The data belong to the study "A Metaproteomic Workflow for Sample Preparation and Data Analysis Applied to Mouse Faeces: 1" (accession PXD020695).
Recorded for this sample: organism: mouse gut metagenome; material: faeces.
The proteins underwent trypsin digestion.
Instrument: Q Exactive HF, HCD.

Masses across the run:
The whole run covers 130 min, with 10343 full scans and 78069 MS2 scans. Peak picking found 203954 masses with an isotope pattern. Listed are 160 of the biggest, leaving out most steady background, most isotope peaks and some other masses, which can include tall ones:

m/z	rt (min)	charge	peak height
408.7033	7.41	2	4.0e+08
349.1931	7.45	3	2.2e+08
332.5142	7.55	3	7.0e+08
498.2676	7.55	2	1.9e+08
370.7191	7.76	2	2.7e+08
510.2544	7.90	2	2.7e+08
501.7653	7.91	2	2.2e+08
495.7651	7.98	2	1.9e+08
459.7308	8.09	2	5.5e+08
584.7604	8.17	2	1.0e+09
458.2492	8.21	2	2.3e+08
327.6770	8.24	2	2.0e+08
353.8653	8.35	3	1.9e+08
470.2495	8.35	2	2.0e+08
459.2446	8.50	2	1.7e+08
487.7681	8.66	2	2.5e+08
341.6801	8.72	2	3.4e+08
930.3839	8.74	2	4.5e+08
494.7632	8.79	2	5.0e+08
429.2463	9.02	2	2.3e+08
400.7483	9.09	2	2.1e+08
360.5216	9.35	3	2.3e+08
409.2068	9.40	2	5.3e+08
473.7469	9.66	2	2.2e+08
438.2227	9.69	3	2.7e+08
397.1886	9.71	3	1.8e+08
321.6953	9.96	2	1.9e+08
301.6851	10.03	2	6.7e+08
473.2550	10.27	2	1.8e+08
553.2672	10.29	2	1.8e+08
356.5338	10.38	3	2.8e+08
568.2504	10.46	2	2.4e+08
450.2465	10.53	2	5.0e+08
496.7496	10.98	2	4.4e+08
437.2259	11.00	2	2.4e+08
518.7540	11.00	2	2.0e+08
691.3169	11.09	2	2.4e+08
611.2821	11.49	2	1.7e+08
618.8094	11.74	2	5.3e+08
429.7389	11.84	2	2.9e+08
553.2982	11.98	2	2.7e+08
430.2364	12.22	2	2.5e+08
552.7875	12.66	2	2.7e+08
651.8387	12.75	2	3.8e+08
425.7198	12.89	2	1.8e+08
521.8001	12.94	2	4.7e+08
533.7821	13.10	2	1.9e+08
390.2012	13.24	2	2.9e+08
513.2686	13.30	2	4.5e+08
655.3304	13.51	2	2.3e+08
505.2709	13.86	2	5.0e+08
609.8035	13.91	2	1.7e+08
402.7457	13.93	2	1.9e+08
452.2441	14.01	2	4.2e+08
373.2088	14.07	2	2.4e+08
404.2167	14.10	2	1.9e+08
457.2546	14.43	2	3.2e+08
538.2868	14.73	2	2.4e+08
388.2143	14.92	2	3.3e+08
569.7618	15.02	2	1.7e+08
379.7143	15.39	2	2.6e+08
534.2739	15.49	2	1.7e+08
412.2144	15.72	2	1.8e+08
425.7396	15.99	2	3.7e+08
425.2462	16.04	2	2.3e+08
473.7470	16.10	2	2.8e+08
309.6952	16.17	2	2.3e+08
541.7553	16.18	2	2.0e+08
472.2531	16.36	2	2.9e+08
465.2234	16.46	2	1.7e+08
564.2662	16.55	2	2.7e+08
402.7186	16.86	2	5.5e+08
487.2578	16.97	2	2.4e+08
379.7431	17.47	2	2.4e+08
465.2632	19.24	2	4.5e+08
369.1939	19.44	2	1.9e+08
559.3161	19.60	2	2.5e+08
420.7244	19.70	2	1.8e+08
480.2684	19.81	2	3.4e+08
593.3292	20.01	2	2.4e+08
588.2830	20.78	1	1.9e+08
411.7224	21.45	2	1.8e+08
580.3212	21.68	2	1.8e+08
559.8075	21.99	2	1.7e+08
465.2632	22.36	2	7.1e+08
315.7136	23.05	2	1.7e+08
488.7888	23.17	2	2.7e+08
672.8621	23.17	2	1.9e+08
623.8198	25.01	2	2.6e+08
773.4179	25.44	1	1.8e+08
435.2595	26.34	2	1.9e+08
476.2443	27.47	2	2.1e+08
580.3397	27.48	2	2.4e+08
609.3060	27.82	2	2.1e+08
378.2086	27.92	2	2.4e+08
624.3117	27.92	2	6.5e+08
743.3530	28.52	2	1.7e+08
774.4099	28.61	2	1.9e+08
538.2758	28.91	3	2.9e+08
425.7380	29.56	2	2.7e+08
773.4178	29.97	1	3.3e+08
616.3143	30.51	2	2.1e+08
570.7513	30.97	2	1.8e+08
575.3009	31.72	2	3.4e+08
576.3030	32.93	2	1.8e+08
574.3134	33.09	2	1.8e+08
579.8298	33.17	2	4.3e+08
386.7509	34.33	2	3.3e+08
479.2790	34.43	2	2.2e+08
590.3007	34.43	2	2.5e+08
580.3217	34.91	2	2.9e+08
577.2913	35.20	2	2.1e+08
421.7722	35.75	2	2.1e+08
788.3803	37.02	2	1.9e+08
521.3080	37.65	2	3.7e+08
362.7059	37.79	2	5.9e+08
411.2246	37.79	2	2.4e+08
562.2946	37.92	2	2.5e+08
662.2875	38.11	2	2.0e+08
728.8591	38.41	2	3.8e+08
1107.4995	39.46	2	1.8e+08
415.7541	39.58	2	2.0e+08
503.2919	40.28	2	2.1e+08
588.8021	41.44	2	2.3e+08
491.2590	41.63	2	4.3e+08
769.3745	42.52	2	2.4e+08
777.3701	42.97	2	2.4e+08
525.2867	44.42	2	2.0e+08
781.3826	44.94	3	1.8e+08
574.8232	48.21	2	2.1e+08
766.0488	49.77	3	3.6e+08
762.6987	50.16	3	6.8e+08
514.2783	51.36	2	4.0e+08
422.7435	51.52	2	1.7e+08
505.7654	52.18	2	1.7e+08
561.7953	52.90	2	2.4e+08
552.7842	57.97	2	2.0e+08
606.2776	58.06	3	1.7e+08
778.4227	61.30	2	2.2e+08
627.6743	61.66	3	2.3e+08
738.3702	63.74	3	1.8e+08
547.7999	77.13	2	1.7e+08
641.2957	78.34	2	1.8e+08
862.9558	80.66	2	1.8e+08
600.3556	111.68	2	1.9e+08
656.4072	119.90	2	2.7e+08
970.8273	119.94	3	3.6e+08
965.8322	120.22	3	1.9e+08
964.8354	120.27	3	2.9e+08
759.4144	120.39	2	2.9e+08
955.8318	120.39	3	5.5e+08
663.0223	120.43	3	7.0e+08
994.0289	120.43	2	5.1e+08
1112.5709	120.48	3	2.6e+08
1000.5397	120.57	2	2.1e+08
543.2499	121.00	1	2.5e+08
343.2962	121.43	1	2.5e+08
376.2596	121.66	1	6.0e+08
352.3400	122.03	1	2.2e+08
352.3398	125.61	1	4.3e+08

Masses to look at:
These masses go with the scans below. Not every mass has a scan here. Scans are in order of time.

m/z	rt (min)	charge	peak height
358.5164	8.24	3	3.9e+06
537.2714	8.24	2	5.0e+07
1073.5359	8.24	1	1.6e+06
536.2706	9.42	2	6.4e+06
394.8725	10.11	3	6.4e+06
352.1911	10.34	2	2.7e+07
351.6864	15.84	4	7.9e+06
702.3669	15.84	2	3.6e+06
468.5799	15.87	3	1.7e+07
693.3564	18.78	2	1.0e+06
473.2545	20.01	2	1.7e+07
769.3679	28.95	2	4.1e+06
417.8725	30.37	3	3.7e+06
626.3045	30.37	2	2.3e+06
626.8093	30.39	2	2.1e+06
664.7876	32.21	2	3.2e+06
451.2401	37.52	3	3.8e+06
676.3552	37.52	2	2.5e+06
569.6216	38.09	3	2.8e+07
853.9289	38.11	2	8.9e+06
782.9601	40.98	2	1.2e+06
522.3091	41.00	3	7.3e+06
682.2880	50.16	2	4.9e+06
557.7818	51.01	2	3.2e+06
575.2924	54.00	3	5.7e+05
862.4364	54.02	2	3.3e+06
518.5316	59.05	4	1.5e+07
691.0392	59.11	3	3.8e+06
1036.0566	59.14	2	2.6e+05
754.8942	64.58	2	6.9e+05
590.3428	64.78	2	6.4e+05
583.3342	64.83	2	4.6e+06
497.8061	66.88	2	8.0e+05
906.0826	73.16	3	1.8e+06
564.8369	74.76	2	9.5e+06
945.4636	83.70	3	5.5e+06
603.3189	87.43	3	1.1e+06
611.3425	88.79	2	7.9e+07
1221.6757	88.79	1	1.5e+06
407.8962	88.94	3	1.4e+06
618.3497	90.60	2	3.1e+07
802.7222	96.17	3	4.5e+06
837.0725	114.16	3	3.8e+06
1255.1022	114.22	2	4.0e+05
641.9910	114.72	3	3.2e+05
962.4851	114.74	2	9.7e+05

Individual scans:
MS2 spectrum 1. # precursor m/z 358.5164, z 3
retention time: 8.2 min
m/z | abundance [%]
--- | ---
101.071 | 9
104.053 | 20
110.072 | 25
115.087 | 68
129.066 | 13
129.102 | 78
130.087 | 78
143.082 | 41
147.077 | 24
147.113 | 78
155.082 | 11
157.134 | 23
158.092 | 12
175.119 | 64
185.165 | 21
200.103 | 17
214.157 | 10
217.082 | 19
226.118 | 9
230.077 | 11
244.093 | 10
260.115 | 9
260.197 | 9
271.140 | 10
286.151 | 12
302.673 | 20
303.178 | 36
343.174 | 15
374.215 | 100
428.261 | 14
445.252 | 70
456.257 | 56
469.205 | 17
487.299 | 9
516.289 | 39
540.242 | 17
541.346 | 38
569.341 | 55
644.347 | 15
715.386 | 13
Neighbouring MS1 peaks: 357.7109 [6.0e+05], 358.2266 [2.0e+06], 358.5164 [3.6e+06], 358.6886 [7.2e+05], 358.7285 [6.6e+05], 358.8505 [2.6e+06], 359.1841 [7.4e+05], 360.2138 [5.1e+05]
Ion assignments: y1+ 175.12, y2+ 303.18, y3+ 374.22, y4+ 445.25, y5+ 516.29, y7+ 644.35, y8+ 715.39, b2+ 143.08, y1-NH3+ 158.09, y2-NH3+ 286.15, b3-H2O+ 226.12, b6-H2O+ 469.21, b7-H2O+ 540.24, a2+ 115.09, int. AG 129.07, int. AQ 200.10, int. TD 217.08, int. DAG 244.09, int. AAQ 271.14, Imm-Q 101.07
Interpretation: AATDAGAAAAQR
P(correct): 99%

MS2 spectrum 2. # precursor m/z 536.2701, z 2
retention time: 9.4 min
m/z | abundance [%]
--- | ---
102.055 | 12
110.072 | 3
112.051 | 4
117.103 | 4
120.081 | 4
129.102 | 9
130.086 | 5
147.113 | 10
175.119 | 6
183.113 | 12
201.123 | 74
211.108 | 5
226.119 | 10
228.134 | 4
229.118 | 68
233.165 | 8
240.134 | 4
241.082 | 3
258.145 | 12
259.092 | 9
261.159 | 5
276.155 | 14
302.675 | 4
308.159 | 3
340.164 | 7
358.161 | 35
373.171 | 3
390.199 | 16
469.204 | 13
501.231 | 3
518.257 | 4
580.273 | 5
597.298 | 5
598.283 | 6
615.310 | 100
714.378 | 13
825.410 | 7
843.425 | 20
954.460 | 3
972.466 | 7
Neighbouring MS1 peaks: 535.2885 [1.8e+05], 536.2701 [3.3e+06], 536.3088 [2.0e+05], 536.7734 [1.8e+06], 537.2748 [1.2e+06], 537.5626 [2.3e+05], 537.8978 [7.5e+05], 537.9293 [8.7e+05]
Ion assignments: y1+ 147.11, y2+ 276.16, y3+ 390.20, y4+ 518.26, y5+ 615.31, y5++ 308.16, y6+ 714.38, y7+ 843.43, y8+ 972.47, b2+ 229.12, b3+ 358.16, y1-H2O+ 129.10, y1-NH3+ 130.09, y2-H2O+ 258.15, y3-NH3+ 373.17, y4-NH3+ 501.23, y5-H2O+ 597.30, y5-NH3+ 598.28, y7-H2O+ 825.41, y8-H2O+ 954.46, b2-H2O+ 211.11, a2+ 201.12, int. PQ 226.12, int. EE-H2O 241.08, int. EE 259.09, int. PQN 340.16, int. PQNE 469.20, Imm-E 102.06
Interpretation: VEEVPQNEK
P(correct): 99%

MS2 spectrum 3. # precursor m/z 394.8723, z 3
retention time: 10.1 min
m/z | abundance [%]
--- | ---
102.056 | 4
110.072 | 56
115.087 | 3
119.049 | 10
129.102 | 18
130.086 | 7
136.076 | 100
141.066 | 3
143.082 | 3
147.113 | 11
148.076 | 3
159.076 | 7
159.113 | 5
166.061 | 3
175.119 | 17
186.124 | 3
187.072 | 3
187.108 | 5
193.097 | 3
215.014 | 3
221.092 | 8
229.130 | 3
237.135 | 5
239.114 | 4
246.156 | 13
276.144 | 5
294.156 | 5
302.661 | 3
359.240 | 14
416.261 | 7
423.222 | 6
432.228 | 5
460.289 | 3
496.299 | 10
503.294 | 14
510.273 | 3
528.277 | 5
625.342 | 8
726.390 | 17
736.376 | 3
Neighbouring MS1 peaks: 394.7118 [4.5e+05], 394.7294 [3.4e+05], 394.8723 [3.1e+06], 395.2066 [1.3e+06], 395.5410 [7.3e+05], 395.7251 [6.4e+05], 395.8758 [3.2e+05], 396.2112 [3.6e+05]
Ion assignments: y1+ 175.12, y2+ 246.16, y3+ 359.24, y4+ 496.30, y5+ 625.34, y6+ 726.39, y7++ 432.23, y9++ 510.27, b2+ 221.09, y2-NH3+ 229.13, y7-H2O++ 423.22, a2+ 193.10, int. VH 237.14, int. HT 239.11, int. GVH 294.16, Imm-E 102.06, Imm-H 110.07, Imm-Y 136.08
Interpretation: YGVHTEHIAR
P(correct): 99%

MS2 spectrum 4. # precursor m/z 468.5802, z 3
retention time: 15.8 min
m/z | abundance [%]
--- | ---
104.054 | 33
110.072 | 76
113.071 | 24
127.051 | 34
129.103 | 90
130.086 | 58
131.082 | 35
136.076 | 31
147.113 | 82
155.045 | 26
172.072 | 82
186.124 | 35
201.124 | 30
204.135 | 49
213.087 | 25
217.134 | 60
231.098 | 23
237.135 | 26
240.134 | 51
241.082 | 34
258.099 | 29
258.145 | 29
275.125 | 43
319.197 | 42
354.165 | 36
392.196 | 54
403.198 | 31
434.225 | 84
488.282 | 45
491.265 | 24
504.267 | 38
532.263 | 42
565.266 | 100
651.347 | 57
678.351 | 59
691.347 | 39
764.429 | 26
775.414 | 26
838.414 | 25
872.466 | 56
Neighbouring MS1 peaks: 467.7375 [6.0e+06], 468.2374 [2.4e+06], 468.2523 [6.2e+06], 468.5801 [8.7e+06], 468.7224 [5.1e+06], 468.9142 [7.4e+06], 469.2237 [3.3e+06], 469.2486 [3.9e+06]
Ion assignments: y1+ 147.11, y2+ 204.14, y4+ 392.20, y5+ 491.27, y8+ 775.41, y9+ 872.47, b3+ 258.15, b5+ 532.26, y1-H2O+ 129.10, y1-NH3+ 130.09, y2-H2O+ 186.12, b3-H2O+ 240.13, a2+ 131.08, a5+ 504.27, Imm-M 104.05, Imm-H 110.07
Interpretation: GTVHHPGLNVGMGK
P(correct): 99%

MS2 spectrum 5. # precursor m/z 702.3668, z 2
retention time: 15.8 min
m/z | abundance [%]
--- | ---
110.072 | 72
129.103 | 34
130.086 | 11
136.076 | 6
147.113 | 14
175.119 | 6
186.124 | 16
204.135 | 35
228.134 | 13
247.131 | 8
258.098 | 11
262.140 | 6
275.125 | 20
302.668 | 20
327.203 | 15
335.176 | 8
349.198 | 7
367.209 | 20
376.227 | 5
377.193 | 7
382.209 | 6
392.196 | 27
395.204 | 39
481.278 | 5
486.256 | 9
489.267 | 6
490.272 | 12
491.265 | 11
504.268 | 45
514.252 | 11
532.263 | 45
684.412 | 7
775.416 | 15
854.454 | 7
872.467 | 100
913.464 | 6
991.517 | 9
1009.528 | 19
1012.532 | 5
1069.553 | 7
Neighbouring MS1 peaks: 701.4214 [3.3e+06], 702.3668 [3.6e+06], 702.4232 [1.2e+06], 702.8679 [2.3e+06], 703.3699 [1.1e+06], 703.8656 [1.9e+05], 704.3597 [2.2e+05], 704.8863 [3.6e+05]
Same neutral mass as scan 4, in a different charge state and at about the same time. The peaks in common include that scan's b5+, y1+, y2+, y4+, y5+, y8+ and y9+.
Ion assignments: y1+ 147.11, y2+ 204.14, y3+ 335.18, y4+ 392.20, y5+ 491.27, y8+ 775.42, y9+ 872.47, y10+ 1009.53, b4+ 395.20, b5+ 532.26, b9+ 913.46, b10+ 1012.53, b11+ 1069.55, y1-H2O+ 129.10, y1-NH3+ 130.09, y2-H2O+ 186.12, b4-H2O+ 377.19, b5-H2O+ 514.25, a4+ 367.21, a5+ 504.27, int. LN 228.13, int. HH-CO 247.13, int. HH 275.13, int. LNV 327.20, int. PGLN 382.21, int. PGLNV 481.28, Imm-H 110.07
Interpretation: GTVHHPGLNVGMGK
P(correct): 99%

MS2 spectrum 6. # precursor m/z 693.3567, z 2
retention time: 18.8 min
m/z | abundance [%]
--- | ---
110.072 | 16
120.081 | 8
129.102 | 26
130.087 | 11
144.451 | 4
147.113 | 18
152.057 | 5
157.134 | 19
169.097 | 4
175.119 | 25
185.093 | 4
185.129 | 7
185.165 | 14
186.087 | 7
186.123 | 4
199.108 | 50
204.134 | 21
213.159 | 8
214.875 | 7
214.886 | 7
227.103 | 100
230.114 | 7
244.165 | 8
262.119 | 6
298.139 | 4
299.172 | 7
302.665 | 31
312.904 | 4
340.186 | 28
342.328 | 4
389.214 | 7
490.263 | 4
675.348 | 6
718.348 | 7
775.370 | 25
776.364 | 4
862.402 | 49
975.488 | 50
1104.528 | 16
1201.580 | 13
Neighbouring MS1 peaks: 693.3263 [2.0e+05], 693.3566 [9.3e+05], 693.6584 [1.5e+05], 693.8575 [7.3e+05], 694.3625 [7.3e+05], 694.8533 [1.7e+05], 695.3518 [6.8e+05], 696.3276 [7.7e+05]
Ion assignments: y1+ 147.11, y2+ 204.13, y5+ 389.21, y6+ 490.26, y8+ 718.35, y9+ 775.37, y10+ 862.40, y11+ 975.49, y12+ 1104.53, y13+ 1201.58, b2+ 185.13, y1-H2O+ 129.10, y1-NH3+ 130.09, y2-H2O+ 186.12, a2+ 157.13, int. GGA 186.09, int. APE 298.14, int. PEL 340.19
Interpretation: LAPELSGNNTGGAGK
P(correct): 99%

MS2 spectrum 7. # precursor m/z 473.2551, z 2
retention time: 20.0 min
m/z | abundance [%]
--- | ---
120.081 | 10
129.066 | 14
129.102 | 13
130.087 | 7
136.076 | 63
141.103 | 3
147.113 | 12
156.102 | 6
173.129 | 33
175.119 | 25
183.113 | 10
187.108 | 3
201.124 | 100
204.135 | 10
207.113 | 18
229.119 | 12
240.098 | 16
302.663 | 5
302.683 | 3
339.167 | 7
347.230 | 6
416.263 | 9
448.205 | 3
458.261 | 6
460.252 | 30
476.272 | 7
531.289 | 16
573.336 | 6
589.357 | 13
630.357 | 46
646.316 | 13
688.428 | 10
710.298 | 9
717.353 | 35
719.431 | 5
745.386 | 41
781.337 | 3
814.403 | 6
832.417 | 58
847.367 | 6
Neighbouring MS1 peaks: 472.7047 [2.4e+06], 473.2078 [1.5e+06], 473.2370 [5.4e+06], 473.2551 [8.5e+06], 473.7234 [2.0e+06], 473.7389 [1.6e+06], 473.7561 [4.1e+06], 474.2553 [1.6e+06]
Ion assignments: y1+ 175.12, y4+ 460.25, y5+ 573.34, y6+ 630.36, y7+ 745.39, y8+ 832.42, b2+ 201.12, y8-H2O+ 814.40, b2-H2O+ 183.11, a2+ 173.13, int. VE 229.12
Interpretation: ISDGIGVER
P(correct): 98%

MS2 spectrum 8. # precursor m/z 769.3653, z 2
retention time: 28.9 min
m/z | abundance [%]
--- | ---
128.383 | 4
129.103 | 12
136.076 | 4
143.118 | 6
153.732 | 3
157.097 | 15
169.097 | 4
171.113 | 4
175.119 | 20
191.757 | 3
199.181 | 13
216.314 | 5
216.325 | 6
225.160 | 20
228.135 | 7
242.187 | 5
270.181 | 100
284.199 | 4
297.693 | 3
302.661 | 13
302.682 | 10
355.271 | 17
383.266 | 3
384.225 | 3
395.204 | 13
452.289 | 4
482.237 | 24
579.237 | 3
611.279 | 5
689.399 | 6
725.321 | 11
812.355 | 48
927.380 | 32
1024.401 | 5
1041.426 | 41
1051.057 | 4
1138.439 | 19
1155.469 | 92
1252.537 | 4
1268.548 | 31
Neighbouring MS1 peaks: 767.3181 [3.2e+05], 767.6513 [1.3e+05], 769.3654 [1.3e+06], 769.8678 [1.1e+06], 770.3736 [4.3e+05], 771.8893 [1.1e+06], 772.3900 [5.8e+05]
Ion assignments: y1+ 175.12, y3+ 395.20, y4+ 482.24, y5+ 611.28, y6+ 725.32, y7+ 812.36, y8+ 927.38, y9+ 1041.43, y10+ 1155.47, y11+ 1268.55, b2+ 157.10, b3+ 270.18, b4+ 383.27, y9-NH3+ 1024.40, y10-NH3+ 1138.44, a2+ 129.10, a3+ 242.19, a4+ 355.27, int. GI-CO 143.12, int. GI 171.11, int. IN 228.14, int. GII 284.20, Imm-Y 136.08
Interpretation: VGIINNDSNESGYR
P(correct): 75%

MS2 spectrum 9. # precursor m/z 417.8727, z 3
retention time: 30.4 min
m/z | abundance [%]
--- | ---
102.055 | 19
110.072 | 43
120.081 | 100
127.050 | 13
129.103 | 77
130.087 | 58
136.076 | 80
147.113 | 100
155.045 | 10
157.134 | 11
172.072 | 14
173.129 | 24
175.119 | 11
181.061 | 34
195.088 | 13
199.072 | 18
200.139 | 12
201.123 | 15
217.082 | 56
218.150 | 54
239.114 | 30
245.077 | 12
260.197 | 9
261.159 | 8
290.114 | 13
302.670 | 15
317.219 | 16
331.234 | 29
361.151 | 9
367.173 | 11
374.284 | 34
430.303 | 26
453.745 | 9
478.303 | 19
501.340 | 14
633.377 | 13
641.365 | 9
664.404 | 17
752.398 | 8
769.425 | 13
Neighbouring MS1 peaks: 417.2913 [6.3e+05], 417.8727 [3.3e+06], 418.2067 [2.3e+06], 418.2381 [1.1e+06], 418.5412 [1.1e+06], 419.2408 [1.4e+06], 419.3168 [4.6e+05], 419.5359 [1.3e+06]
Ion assignments: y1+ 147.11, y2+ 218.15, y3+ 331.23, y4+ 478.30, y5+ 641.37, y6+ 769.43, y7++ 453.75, b2+ 245.08, y1-H2O+ 129.10, y1-NH3+ 130.09, y2-H2O+ 200.14, y2-NH3+ 201.12, y6-NH3+ 752.40, a2+ 217.08, int. TH 239.11, int. FL 261.16, int. THQ 367.17, Imm-E 102.06, Imm-H 110.07, Imm-F 120.08, Imm-Y 136.08
Interpretation: DETHQYFLAK
P(correct): 99%

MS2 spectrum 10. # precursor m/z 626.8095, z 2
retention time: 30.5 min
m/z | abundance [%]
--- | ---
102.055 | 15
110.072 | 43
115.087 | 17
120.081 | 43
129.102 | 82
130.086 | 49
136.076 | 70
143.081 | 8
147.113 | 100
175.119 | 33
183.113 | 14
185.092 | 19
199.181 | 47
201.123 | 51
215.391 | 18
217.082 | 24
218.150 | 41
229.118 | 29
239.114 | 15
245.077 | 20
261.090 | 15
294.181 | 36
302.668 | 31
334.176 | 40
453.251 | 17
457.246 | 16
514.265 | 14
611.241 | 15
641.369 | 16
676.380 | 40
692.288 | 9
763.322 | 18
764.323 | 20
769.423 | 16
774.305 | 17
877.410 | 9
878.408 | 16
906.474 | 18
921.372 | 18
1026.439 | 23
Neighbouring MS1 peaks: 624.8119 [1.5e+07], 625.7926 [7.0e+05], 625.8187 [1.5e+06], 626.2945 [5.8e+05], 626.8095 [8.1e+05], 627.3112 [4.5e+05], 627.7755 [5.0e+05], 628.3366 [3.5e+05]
Ion assignments: y1+ 147.11, y2+ 218.15, y5+ 641.37, y6+ 769.42, b2+ 245.08, b5+ 611.24, b6+ 774.31, b7+ 921.37, y1-H2O+ 129.10, y1-NH3+ 130.09, y2-NH3+ 201.12, a2+ 217.08, int. TH 239.11, Imm-E 102.06, Imm-H 110.07, Imm-F 120.08, Imm-Y 136.08
Interpretation: DETHQYFLAK picked at isotope +1
P(correct): 99%

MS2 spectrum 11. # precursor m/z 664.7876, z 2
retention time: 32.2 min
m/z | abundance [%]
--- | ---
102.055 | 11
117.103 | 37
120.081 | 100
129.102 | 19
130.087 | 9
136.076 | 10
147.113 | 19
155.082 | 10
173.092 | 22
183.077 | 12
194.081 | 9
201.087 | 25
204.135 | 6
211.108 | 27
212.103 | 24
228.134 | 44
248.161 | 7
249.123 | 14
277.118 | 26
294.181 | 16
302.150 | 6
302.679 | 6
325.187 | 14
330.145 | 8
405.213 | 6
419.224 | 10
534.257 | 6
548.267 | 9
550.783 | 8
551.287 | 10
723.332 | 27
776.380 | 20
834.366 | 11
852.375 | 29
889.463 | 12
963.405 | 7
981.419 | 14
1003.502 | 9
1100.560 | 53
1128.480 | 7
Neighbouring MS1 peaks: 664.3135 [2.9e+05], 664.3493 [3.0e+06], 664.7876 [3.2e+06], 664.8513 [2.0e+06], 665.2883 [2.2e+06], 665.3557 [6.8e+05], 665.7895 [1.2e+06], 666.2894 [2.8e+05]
Ion assignments: y1+ 147.11, y2+ 294.18, y4+ 551.29, y6+ 723.33, y7+ 852.38, y8+ 981.42, y9+ 1128.48, b2+ 201.09, y1-H2O+ 129.10, y1-NH3+ 130.09, y3-H2O+ 405.21, y4-NH3+ 534.26, y7-H2O+ 834.37, y8-H2O+ 963.41, b2-H2O+ 183.08, b3-H2O+ 330.15, a1+ 102.06, a2+ 173.09, int. FE-CO 249.12, int. FE 277.12, Imm-F 120.08
Interpretation: EAFEEGDQEFK
P(correct): 99%

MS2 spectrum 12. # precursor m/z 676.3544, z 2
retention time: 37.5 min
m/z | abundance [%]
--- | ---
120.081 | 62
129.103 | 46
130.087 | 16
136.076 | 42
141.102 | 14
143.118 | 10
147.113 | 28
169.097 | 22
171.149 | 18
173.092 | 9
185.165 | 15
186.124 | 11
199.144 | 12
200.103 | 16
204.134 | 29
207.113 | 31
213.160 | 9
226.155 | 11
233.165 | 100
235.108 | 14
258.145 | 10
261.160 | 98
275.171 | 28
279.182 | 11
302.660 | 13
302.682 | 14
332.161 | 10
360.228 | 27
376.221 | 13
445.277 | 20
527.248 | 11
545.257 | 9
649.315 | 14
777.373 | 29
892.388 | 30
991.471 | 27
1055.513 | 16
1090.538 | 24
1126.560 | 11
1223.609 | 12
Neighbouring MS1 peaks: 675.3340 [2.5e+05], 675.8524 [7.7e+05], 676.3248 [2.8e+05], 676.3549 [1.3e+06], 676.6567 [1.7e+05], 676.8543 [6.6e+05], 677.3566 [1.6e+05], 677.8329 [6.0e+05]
Ion assignments: y1+ 147.11, y2+ 204.13, y3+ 275.17, y5+ 445.28, y11+ 1055.51, y12+ 1126.56, y13+ 1223.61, b2+ 226.16, y1-H2O+ 129.10, y1-NH3+ 130.09, y2-H2O+ 186.12, y3-NH3+ 258.15, b3-H2O+ 279.18, int. PAY 332.16, Imm-F 120.08, Imm-Y 136.08
Interpretation: KPAYGGFADGLAGK
P(correct): 99%

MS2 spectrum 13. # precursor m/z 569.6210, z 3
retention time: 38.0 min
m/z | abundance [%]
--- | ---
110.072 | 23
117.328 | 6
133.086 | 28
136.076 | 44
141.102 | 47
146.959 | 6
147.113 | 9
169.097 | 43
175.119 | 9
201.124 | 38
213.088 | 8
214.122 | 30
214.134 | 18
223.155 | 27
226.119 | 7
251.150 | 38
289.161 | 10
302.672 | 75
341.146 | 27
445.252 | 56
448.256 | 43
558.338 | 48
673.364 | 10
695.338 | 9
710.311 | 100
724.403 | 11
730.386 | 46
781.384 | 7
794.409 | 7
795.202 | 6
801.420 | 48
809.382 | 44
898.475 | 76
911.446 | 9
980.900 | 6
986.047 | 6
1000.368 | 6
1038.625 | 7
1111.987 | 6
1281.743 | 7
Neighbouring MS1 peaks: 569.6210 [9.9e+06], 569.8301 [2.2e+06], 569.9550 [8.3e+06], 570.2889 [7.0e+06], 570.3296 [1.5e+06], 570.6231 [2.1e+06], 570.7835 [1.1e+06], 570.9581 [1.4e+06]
Ion assignments: y1+ 175.12, y3+ 289.16, y5+ 445.25, y6+ 558.34, y7+ 673.36, y8+ 730.39, y9+ 801.42, y10+ 898.48, int. PA-CO 141.10, int. PA 169.10, int. PD 213.09, int. PAG 226.12, int. PAGD 341.15
Interpretation: (-17.03)-QIGPDTDVPAGDIGVGGR
P(correct): 99%

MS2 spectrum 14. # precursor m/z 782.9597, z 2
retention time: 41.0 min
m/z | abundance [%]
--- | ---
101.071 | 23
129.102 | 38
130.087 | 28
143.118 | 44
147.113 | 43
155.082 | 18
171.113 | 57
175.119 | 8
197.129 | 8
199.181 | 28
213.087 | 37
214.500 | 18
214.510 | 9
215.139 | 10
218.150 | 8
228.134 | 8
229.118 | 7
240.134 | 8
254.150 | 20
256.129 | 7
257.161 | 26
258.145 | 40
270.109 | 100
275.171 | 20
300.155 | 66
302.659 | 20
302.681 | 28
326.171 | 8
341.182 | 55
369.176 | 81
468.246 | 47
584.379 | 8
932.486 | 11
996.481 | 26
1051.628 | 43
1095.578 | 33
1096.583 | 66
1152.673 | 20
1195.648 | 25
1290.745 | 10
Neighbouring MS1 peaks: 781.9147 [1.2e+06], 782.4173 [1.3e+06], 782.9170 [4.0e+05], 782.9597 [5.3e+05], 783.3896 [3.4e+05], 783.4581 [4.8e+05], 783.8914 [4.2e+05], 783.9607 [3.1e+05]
Ion assignments: y1+ 147.11, y2+ 275.17, y9+ 1051.63, y10+ 1152.67, b2+ 171.11, b3+ 300.16, b12+ 1290.75, y1-H2O+ 129.10, y1-NH3+ 130.09, y2-H2O+ 257.16, y2-NH3+ 258.15, a2+ 143.12, Imm-Q 101.07
Interpretation: AVEITPDRPIVVQK
P(correct): 90%

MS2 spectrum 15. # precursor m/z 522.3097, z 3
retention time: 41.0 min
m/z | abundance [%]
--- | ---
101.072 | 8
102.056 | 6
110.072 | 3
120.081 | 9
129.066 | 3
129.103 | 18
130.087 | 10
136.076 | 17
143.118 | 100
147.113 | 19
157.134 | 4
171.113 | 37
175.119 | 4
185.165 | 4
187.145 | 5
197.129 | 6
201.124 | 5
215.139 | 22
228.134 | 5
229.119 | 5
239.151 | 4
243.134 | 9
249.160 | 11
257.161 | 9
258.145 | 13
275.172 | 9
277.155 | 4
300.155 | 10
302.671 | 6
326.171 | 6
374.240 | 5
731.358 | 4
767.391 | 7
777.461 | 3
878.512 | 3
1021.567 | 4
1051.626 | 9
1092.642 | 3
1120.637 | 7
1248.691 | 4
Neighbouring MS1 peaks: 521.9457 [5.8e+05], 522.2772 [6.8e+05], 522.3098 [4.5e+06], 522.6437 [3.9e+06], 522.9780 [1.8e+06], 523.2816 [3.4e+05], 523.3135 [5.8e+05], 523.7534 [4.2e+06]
Same neutral mass as scan 14, at another charge and at about the same time. Recurring here: scan 14's b2+, b3+, y1+, y2+ and y9+.
Ion assignments: y1+ 147.11, y2+ 275.17, y3+ 374.24, y9+ 1051.63, b2+ 171.11, b3+ 300.16, y1-H2O+ 129.10, y1-NH3+ 130.09, y2-H2O+ 257.16, y2-NH3+ 258.15, a2+ 143.12, int. IT-CO 187.15, int. IT-H2O 197.13, int. VE-CO 201.12, int. IT 215.14, int. VQ 228.13, int. VE 229.12, int. EI 243.13, Imm-Q 101.07, Imm-E 102.06
Interpretation: AVEITPDRPIVVQK
P(correct): 90%

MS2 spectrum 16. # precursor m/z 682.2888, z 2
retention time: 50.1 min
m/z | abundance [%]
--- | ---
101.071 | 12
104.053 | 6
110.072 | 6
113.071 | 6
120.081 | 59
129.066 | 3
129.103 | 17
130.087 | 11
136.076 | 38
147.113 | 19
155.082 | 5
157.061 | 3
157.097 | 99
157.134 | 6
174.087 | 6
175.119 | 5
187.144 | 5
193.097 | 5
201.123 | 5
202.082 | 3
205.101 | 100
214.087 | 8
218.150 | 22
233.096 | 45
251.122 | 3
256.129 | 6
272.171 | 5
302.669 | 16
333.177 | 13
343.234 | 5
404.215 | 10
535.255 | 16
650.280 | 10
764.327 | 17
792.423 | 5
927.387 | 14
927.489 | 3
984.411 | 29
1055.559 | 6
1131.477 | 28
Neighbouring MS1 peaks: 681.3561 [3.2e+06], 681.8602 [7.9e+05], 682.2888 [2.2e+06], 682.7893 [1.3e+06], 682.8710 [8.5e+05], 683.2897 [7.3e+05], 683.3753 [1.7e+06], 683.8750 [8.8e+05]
Ion assignments: y1+ 147.11, y2+ 218.15, y3+ 333.18, y4+ 404.22, y5+ 535.26, y6+ 650.28, y7+ 764.33, y8+ 927.39, y9+ 984.41, y10+ 1131.48, b2+ 233.10, y1-H2O+ 129.10, y1-NH3+ 130.09, y2-NH3+ 201.12, a2+ 205.10, Imm-M 104.05, Imm-F 120.08, Imm-Y 136.08
Interpretation: TMFGYNDMADAK
P(correct): 99%

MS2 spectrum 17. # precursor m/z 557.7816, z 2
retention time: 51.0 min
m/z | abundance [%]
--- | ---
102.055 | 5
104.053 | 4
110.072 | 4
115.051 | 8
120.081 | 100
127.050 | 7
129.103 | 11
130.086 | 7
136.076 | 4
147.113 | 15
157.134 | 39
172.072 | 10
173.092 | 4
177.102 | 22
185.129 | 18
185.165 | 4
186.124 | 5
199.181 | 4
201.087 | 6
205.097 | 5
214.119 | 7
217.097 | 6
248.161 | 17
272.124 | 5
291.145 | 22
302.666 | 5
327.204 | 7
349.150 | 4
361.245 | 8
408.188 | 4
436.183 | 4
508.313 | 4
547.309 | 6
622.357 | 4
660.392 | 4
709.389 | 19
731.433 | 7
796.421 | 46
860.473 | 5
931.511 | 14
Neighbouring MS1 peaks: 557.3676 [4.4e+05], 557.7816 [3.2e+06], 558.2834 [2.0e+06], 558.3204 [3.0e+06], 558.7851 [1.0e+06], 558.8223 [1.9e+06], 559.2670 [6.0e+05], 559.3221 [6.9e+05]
Ion assignments: y1+ 147.11, y2+ 248.16, y3+ 361.25, y4+ 508.31, y5+ 622.36, y6+ 709.39, y7+ 796.42, b2+ 115.05, b3+ 172.07, y1-H2O+ 129.10, y1-NH3+ 130.09, int. GF-CO 177.10, int. GF 205.10, int. SNF 349.15, int. FSSN 436.18, Imm-F 120.08
Interpretation: GGGFSSNFLTK
P(correct): 99%

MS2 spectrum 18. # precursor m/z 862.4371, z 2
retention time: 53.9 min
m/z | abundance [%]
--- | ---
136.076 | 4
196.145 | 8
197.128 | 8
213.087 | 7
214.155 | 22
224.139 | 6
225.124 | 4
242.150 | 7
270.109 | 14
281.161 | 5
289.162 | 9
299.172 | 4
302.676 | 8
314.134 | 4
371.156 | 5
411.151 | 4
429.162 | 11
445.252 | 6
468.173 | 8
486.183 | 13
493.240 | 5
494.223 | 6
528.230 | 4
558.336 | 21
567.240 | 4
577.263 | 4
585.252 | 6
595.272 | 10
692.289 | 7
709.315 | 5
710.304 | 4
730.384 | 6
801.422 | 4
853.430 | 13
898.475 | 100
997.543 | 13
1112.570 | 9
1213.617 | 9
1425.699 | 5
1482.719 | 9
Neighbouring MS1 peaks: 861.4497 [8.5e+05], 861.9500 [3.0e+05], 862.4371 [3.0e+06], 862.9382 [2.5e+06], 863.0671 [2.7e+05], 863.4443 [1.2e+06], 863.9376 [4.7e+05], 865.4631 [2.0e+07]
Compared with scan 13, the neutral mass is about 17.02 Da heavier. The peaks in common include that scan's y3+, y5+, y6+, y8+, y9+ and y10+.
Ion assignments: y3+ 289.16, y5+ 445.25, y6+ 558.34, y8+ 730.38, y9+ 801.42, y10+ 898.48, y11+ 997.54, y12+ 1112.57, y13+ 1213.62, y15+ 1425.70, y16+ 1482.72, b2+ 242.15, b3+ 299.17, b2-H2O+ 224.14, b2-NH3+ 225.12, b3-H2O+ 281.16, b5-H2O+ 493.24, b5-NH3+ 494.22, b6-NH3+ 595.27, b7-H2O+ 709.32, b7-NH3+ 710.30, a2+ 214.16, precursor-H2O++ 853.43, int. VP 197.13, int. PD 213.09, int. GPD 270.11, int. PDT 314.13, int. GPDT 371.16, int. PDTD 429.16, int. PDTDV 528.23
Interpretation: QIGPDTDVPAGDIGVGGR
P(correct): 99%

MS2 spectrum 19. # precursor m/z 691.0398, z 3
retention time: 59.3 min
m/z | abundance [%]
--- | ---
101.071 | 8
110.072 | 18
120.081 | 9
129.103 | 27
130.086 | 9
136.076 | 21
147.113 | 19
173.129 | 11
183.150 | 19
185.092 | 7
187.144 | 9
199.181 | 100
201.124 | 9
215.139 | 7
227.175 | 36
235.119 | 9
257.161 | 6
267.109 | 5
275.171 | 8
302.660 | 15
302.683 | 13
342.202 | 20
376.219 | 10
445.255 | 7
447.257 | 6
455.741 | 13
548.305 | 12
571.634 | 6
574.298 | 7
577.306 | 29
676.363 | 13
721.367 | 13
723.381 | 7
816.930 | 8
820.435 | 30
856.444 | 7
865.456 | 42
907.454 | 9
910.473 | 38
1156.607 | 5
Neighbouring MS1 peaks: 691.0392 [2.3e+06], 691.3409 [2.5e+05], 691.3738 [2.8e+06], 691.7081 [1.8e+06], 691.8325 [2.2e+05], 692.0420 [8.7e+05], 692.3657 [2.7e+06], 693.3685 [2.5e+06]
Ion assignments: y1+ 147.11, y2+ 275.17, y3+ 376.22, y4+ 447.26, y5+ 548.31, y6+ 676.36, y8+ 910.47, y8++ 455.74, y10+ 1156.61, y14++ 816.93, y15++ 865.46, y15+++ 577.31, b2+ 227.18, b3+ 342.20, y1-H2O+ 129.10, y1-NH3+ 130.09, y2-H2O+ 257.16, y15-H2O++ 856.44, a2+ 199.18, int. PH 235.12, int. HE 267.11, int. PPLH 445.26, int. PPLHE 574.30, int. PPLHEF 721.37, int. PLHEFV 723.38, Imm-Q 101.07, Imm-H 110.07, Imm-F 120.08
Interpretation: LLDPPLHEFVPHQTATQK
P(correct): 99%

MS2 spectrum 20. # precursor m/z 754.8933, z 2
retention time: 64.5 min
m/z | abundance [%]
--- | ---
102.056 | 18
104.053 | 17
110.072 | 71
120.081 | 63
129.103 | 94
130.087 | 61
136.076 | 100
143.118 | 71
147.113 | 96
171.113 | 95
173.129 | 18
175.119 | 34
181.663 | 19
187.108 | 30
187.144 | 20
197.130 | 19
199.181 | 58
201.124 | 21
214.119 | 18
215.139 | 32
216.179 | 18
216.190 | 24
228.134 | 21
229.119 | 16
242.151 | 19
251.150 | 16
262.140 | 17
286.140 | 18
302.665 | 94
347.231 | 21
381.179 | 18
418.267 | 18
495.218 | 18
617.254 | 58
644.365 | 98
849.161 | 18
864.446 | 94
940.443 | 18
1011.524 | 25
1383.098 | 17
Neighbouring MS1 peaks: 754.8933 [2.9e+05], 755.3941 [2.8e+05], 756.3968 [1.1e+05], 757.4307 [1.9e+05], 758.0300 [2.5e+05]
Ion assignments: nothing assigned
Interpretation: no peptide assigned

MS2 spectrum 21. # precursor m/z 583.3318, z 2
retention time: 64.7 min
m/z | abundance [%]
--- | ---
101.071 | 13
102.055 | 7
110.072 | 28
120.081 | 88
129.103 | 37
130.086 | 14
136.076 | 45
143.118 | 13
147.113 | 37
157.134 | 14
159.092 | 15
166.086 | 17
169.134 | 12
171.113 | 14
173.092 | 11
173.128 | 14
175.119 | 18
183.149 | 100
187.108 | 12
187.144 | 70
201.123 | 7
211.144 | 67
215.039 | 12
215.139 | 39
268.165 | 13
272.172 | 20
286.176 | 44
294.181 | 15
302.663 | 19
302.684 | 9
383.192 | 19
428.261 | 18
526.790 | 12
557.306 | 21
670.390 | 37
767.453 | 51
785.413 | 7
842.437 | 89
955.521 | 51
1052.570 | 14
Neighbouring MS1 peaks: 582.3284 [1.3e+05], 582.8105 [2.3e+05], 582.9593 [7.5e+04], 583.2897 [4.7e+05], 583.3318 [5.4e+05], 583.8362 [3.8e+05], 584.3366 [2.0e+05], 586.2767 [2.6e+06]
Ion assignments: y1+ 175.12, y2+ 272.17, y4+ 428.26, y5+ 557.31, y6+ 670.39, y7+ 785.41, y8+ 842.44, y9+ 955.52, y10+ 1052.57, y10++ 526.79, b2+ 211.14, a2+ 183.15, int. PLG 268.17, int. PLGD 383.19, Imm-E 102.06
Interpretation: LPLGDIEGVPR
P(correct): 99%

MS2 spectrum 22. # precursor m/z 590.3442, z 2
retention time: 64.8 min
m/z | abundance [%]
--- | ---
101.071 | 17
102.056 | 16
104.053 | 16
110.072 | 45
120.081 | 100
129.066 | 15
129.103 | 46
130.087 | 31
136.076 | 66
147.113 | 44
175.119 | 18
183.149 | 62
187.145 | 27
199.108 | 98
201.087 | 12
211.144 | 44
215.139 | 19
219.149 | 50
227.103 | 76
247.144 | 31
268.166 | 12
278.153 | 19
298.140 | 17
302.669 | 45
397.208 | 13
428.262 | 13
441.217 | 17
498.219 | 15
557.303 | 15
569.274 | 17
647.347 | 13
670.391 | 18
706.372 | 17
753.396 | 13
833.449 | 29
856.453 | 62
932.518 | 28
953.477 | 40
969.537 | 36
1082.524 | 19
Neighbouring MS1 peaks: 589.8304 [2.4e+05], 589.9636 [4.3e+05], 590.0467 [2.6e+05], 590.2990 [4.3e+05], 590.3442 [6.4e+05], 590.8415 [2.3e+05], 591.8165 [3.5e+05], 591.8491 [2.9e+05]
Ion assignments: nothing assigned
Interpretation: unassigned

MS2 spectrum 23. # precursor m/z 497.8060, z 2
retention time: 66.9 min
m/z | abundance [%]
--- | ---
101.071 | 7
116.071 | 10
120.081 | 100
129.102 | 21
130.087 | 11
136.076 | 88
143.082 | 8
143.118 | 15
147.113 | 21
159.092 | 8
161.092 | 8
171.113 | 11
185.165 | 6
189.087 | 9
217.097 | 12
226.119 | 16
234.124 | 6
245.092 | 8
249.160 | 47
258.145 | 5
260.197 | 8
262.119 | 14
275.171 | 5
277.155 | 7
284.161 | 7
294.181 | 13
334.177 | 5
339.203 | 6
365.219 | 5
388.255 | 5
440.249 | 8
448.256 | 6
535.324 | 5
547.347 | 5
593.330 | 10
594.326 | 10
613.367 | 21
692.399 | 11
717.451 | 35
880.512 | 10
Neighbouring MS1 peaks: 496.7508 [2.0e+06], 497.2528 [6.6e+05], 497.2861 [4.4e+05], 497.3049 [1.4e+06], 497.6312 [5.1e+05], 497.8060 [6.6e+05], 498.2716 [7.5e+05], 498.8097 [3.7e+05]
Ion assignments: y1+ 147.11, y2+ 260.20, y5+ 547.35, y7+ 717.45, y8+ 880.51, b2+ 277.16, b3+ 334.18, y1-H2O+ 129.10, y1-NH3+ 130.09, a2+ 249.16, Imm-Y 136.08
Interpretation: LYGLTSVIK picked at isotope +1
P(correct): 99%

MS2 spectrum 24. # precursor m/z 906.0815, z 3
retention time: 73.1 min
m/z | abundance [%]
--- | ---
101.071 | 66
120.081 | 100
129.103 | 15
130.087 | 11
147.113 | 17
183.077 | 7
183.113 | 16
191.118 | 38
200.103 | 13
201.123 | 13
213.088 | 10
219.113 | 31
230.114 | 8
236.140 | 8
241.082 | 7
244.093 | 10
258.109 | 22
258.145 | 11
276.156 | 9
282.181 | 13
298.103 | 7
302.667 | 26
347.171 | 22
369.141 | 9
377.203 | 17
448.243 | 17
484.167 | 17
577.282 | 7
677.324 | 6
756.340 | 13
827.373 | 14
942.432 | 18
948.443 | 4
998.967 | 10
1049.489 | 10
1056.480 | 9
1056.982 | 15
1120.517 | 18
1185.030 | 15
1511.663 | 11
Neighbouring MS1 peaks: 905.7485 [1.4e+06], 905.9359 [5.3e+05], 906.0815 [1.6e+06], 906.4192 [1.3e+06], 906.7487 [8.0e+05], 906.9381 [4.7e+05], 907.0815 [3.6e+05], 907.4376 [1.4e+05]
Ion assignments: y1+ 147.11, y2+ 276.16, y3+ 377.20, y4+ 448.24, y5+ 577.28, y16++ 942.43, y17++ 998.97, y18++ 1056.48, y20++ 1120.52, y21++ 1185.03, b2+ 219.11, b3+ 347.17, y1-H2O+ 129.10, y1-NH3+ 130.09, y2-H2O+ 258.15, a2+ 191.12, int. AQ 200.10, int. QE-CO 230.11, int. EN 244.09, int. QE 258.11, Imm-Q 101.07, Imm-F 120.08, y18++ M+1 1056.98
Interpretation: FAQEGADIAFTDLNRDENMEATEK picked at isotope +1
P(correct): 90%

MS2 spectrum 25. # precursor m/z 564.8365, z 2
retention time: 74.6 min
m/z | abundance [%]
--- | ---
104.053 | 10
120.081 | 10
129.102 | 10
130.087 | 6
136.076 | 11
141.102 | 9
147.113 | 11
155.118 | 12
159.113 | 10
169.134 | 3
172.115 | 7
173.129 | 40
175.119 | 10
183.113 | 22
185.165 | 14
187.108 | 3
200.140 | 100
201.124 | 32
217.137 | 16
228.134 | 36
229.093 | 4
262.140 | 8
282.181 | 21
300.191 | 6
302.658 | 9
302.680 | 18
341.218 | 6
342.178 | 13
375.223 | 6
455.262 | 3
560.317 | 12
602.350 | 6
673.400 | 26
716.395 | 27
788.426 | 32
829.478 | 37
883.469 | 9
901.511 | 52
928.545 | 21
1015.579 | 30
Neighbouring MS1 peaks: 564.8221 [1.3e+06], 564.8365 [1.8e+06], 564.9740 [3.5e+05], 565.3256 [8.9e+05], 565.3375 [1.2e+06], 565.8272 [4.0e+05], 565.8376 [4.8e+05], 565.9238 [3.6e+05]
Ion assignments: y1+ 147.11, y2+ 262.14, y3+ 375.22, y5+ 602.35, y6+ 716.40, y7+ 829.48, y8+ 928.55, y9+ 1015.58, b2+ 201.12, b3+ 300.19, y1-H2O+ 129.10, y1-NH3+ 130.09, b2-H2O+ 183.11, b3-H2O+ 282.18, a2+ 173.13, int. NLL 341.22, int. INN 342.18, int. INNL 455.26
Interpretation: ISVINNLLDK
P(correct): 99%

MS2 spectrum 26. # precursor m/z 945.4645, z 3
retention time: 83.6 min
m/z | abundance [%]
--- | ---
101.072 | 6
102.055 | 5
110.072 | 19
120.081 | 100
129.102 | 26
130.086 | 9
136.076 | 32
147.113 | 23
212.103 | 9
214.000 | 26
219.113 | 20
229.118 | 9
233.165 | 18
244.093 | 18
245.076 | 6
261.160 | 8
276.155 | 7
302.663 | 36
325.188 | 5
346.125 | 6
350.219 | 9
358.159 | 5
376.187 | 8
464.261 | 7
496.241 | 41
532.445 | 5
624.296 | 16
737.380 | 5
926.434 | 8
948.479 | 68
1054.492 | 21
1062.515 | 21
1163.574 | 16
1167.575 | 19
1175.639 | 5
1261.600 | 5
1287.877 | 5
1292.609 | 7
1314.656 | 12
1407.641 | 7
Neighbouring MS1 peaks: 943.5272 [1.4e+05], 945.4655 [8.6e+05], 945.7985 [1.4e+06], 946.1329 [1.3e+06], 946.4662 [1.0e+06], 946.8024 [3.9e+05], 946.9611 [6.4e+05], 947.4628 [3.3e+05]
Ion assignments: y1+ 147.11, y2+ 276.16, y4+ 496.24, y5+ 624.30, y6+ 737.38, y8+ 948.48, y9+ 1062.52, y10+ 1163.57, y11+ 1292.61, y12+ 1407.64, b3+ 350.22, b4+ 464.26, b8+ 926.43, b9+ 1054.49, b10+ 1167.58, b11+ 1314.66, y1-H2O+ 129.10, y1-NH3+ 130.09, int. NP 212.10, int. ID 229.12, int. LF-CO 233.17, int. DQ 244.09, int. DE 245.08, int. LF 261.16, int. PNL 325.19, int. DET 346.13, int. IDE 358.16, int. FID 376.19, Imm-Q 101.07, Imm-E 102.06, Imm-H 110.07, Imm-F 120.08, Imm-Y 136.08
Interpretation: VIHNPSYDQLFIDETNPNLQGYEK
P(correct): 99%

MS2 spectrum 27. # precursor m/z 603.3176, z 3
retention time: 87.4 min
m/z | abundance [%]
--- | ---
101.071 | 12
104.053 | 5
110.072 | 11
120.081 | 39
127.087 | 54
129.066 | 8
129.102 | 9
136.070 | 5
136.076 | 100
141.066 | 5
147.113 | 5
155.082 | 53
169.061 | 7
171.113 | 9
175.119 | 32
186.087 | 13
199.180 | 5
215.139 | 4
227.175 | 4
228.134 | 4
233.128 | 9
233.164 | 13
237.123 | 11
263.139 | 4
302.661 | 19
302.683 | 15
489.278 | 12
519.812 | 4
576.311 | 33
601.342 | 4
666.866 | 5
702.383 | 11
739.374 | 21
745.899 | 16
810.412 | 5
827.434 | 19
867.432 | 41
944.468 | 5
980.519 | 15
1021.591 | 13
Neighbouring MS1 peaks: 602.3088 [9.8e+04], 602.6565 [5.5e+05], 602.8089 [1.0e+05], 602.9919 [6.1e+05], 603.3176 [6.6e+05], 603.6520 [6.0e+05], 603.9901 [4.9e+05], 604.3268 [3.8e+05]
Ion assignments: y1+ 175.12, y8++ 519.81, y9++ 601.34, y10++ 666.87, y11++ 702.38, y12++ 745.90, y13++ 827.43, b2+ 155.08, y8-NH3+ 1021.59, a2+ 127.09, int. TI 215.14, Imm-M 104.05, Imm-Y 136.08
Interpretation: GPYSAMYPLRPWTIR
P(correct): 98%

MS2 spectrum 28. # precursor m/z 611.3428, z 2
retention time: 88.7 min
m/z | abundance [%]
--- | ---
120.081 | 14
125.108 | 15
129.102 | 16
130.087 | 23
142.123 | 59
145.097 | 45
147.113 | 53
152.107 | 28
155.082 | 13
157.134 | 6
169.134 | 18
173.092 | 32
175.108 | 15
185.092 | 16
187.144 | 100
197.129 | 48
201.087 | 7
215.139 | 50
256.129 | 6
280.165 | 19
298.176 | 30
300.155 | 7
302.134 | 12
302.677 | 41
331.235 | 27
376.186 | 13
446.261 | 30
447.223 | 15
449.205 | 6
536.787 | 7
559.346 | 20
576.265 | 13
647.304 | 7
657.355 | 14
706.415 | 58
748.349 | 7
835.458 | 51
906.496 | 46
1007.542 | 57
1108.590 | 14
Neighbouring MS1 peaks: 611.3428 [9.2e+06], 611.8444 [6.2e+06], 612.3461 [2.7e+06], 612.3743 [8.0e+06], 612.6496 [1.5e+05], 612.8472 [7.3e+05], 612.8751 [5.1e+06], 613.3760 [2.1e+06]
Ion assignments: y1+ 147.11, y3+ 331.24, y4+ 446.26, y5+ 559.35, y6+ 706.42, y7+ 835.46, y8+ 906.50, y9+ 1007.54, y10+ 1108.59, b2+ 215.14, y1-H2O+ 129.10, y1-NH3+ 130.09, b2-H2O+ 197.13, b3-H2O+ 298.18, a2+ 187.14, int. TA-CO 145.10, int. TA-H2O 155.08, int. TA 173.09, int. AE 201.09, int. IDA 300.16, int. TAE 302.13, int. FID 376.19, int. FIDA 447.22, int. TAEF 449.21, Imm-F 120.08
Interpretation: LTTAEFIDAIK
P(correct): 99%

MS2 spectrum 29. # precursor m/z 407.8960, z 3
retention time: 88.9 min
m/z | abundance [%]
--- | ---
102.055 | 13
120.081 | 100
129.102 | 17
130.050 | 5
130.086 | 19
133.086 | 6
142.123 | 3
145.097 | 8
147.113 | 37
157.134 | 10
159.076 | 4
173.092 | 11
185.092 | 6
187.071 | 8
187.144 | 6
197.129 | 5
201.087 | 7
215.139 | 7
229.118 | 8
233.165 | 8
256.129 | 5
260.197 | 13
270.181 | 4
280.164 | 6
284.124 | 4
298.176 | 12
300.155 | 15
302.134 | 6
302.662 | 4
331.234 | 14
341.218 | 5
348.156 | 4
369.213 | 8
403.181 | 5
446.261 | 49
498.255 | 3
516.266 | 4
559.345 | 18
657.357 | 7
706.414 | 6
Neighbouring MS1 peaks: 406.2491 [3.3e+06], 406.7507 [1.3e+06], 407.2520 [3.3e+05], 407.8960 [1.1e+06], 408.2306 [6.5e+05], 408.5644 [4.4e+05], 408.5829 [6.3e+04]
The same neutral mass as scan 28, at another charge and at about the same time. Recurring here: that scan's b2+, y1+, y3+, y4+, y5+ and y6+.
Ion assignments: y1+ 147.11, y2+ 260.20, y3+ 331.23, y4+ 446.26, y5+ 559.35, y6+ 706.41, b2+ 215.14, b5+ 516.27, y1-H2O+ 129.10, y1-NH3+ 130.09, b2-H2O+ 197.13, b3-H2O+ 298.18, b4-H2O+ 369.21, b5-H2O+ 498.26, a2+ 187.14, int. TA-CO 145.10, int. DA-CO 159.08, int. TA 173.09, int. DA 187.07, int. AE 201.09, int. ID 229.12, int. TAE-H2O 284.12, int. IDA 300.16, int. TAE 302.13, int. AEF 348.16, int. TTAE 403.18, Imm-E 102.06, Imm-F 120.08
Interpretation: LTTAEFIDAIK
P(correct): 99%

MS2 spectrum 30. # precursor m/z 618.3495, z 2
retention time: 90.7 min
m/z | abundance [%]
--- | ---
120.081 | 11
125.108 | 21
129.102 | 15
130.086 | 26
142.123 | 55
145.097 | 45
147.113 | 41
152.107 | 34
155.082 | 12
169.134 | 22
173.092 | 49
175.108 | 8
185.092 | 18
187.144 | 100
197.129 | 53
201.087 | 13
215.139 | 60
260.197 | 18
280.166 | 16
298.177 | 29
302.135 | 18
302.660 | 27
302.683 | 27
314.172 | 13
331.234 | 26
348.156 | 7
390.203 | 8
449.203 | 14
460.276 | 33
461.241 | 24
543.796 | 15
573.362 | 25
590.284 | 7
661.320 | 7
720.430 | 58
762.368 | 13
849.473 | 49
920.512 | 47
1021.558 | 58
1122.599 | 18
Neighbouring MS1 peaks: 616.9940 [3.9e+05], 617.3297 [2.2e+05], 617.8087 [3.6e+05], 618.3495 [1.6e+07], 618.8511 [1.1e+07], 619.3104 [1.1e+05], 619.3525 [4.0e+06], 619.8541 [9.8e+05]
Ion assignments: nothing assigned
Interpretation: unknown

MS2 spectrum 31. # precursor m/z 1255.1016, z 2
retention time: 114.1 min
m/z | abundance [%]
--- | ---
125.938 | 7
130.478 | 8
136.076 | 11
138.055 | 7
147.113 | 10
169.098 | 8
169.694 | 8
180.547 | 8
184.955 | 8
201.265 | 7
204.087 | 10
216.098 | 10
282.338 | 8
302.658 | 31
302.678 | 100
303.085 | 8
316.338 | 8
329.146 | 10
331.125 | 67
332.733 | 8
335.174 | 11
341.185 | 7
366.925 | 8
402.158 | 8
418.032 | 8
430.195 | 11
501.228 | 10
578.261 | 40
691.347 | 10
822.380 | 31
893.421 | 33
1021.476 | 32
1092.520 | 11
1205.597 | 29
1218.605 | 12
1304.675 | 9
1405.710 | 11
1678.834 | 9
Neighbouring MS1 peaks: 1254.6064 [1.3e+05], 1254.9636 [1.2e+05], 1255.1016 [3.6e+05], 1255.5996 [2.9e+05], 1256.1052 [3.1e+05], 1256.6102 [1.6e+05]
Ion assignments: y1+ 147.11, y3+ 335.17, y5+ 578.26, y6+ 691.35, y7+ 822.38, y8+ 893.42, y9+ 1021.48, y10+ 1092.52, y11+ 1205.60, y12+ 1304.68, y13+ 1405.71, y16+ 1678.83, b2+ 216.10, b3+ 331.13, b4+ 430.20, b5+ 501.23, int. NDV 329.15
Interpretation: TNDVAGDGTTTATVLAQAMINEGMK
P(correct): 99%

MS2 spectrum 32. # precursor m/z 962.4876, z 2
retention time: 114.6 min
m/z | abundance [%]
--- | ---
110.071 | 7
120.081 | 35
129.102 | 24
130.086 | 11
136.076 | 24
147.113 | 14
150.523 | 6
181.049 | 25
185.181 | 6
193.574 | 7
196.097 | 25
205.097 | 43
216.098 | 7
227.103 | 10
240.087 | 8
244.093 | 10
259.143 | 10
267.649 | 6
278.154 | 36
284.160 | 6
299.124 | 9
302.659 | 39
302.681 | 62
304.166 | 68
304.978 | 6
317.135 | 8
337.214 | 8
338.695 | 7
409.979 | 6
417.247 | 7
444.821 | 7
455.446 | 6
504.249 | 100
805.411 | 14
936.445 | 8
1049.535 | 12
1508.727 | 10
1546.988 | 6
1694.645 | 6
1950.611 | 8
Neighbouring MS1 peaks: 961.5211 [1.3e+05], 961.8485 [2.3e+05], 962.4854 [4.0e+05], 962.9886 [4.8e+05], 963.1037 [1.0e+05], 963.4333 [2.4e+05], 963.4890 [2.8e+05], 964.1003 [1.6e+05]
Ion assignments: y1+ 147.11, y2+ 278.15, y4+ 504.25, y7+ 805.41, y8+ 936.45, y9+ 1049.54, b2+ 205.10, b3+ 304.17, b4+ 417.25, y1-H2O+ 129.10, y1-NH3+ 130.09, int. NT 216.10, int. PE 227.10, int. NE 244.09, Imm-F 120.08
Interpretation: FGVINTNELMTSLPEMK
P(correct): 99%

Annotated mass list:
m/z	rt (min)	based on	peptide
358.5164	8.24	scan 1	AATDAGAAAAQR
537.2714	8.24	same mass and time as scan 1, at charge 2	AATDAGAAAAQR
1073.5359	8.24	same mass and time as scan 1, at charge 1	AATDAGAAAAQR
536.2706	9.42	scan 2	VEEVPQNEK
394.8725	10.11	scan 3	YGVHTEHIAR
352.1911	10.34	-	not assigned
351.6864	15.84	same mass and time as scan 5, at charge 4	GTVHHPGLNVGMGK
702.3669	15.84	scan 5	GTVHHPGLNVGMGK
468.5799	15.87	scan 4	GTVHHPGLNVGMGK
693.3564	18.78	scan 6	LAPELSGNNTGGAGK
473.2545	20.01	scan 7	ISDGIGVER
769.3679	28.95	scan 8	VGIINNDSNESGYR (uncertain)
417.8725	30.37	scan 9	DETHQYFLAK
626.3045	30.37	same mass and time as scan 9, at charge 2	DETHQYFLAK
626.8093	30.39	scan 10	DETHQYFLAK picked at isotope +1
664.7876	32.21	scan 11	EAFEEGDQEFK
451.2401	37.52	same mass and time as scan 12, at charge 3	KPAYGGFADGLAGK
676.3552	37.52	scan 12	KPAYGGFADGLAGK
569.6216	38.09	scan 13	(-17.03)-QIGPDTDVPAGDIGVGGR
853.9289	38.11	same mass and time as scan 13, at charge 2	(-17.03)-QIGPDTDVPAGDIGVGGR
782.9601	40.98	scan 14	AVEITPDRPIVVQK
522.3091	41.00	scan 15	AVEITPDRPIVVQK
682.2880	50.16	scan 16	TMFGYNDMADAK
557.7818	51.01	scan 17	GGGFSSNFLTK
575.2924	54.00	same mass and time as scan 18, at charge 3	QIGPDTDVPAGDIGVGGR
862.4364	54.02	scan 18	QIGPDTDVPAGDIGVGGR
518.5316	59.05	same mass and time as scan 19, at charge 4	LLDPPLHEFVPHQTATQK
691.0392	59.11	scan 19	LLDPPLHEFVPHQTATQK
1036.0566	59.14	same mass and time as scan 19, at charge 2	LLDPPLHEFVPHQTATQK
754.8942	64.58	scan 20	not assigned
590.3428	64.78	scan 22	not assigned
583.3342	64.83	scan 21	LPLGDIEGVPR
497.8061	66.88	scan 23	LYGLTSVIK picked at isotope +1
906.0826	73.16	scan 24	FAQEGADIAFTDLNRDENMEATEK picked at isotope +1
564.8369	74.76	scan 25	ISVINNLLDK
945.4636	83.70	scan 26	VIHNPSYDQLFIDETNPNLQGYEK
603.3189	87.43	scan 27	GPYSAMYPLRPWTIR
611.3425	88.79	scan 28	LTTAEFIDAIK
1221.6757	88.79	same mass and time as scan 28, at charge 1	LTTAEFIDAIK
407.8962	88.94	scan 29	LTTAEFIDAIK
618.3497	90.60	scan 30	not assigned
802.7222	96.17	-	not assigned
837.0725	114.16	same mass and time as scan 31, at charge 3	TNDVAGDGTTTATVLAQAMINEGMK
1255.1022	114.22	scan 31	TNDVAGDGTTTATVLAQAMINEGMK
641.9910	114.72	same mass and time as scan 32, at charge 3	FGVINTNELMTSLPEMK
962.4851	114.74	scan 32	FGVINTNELMTSLPEMK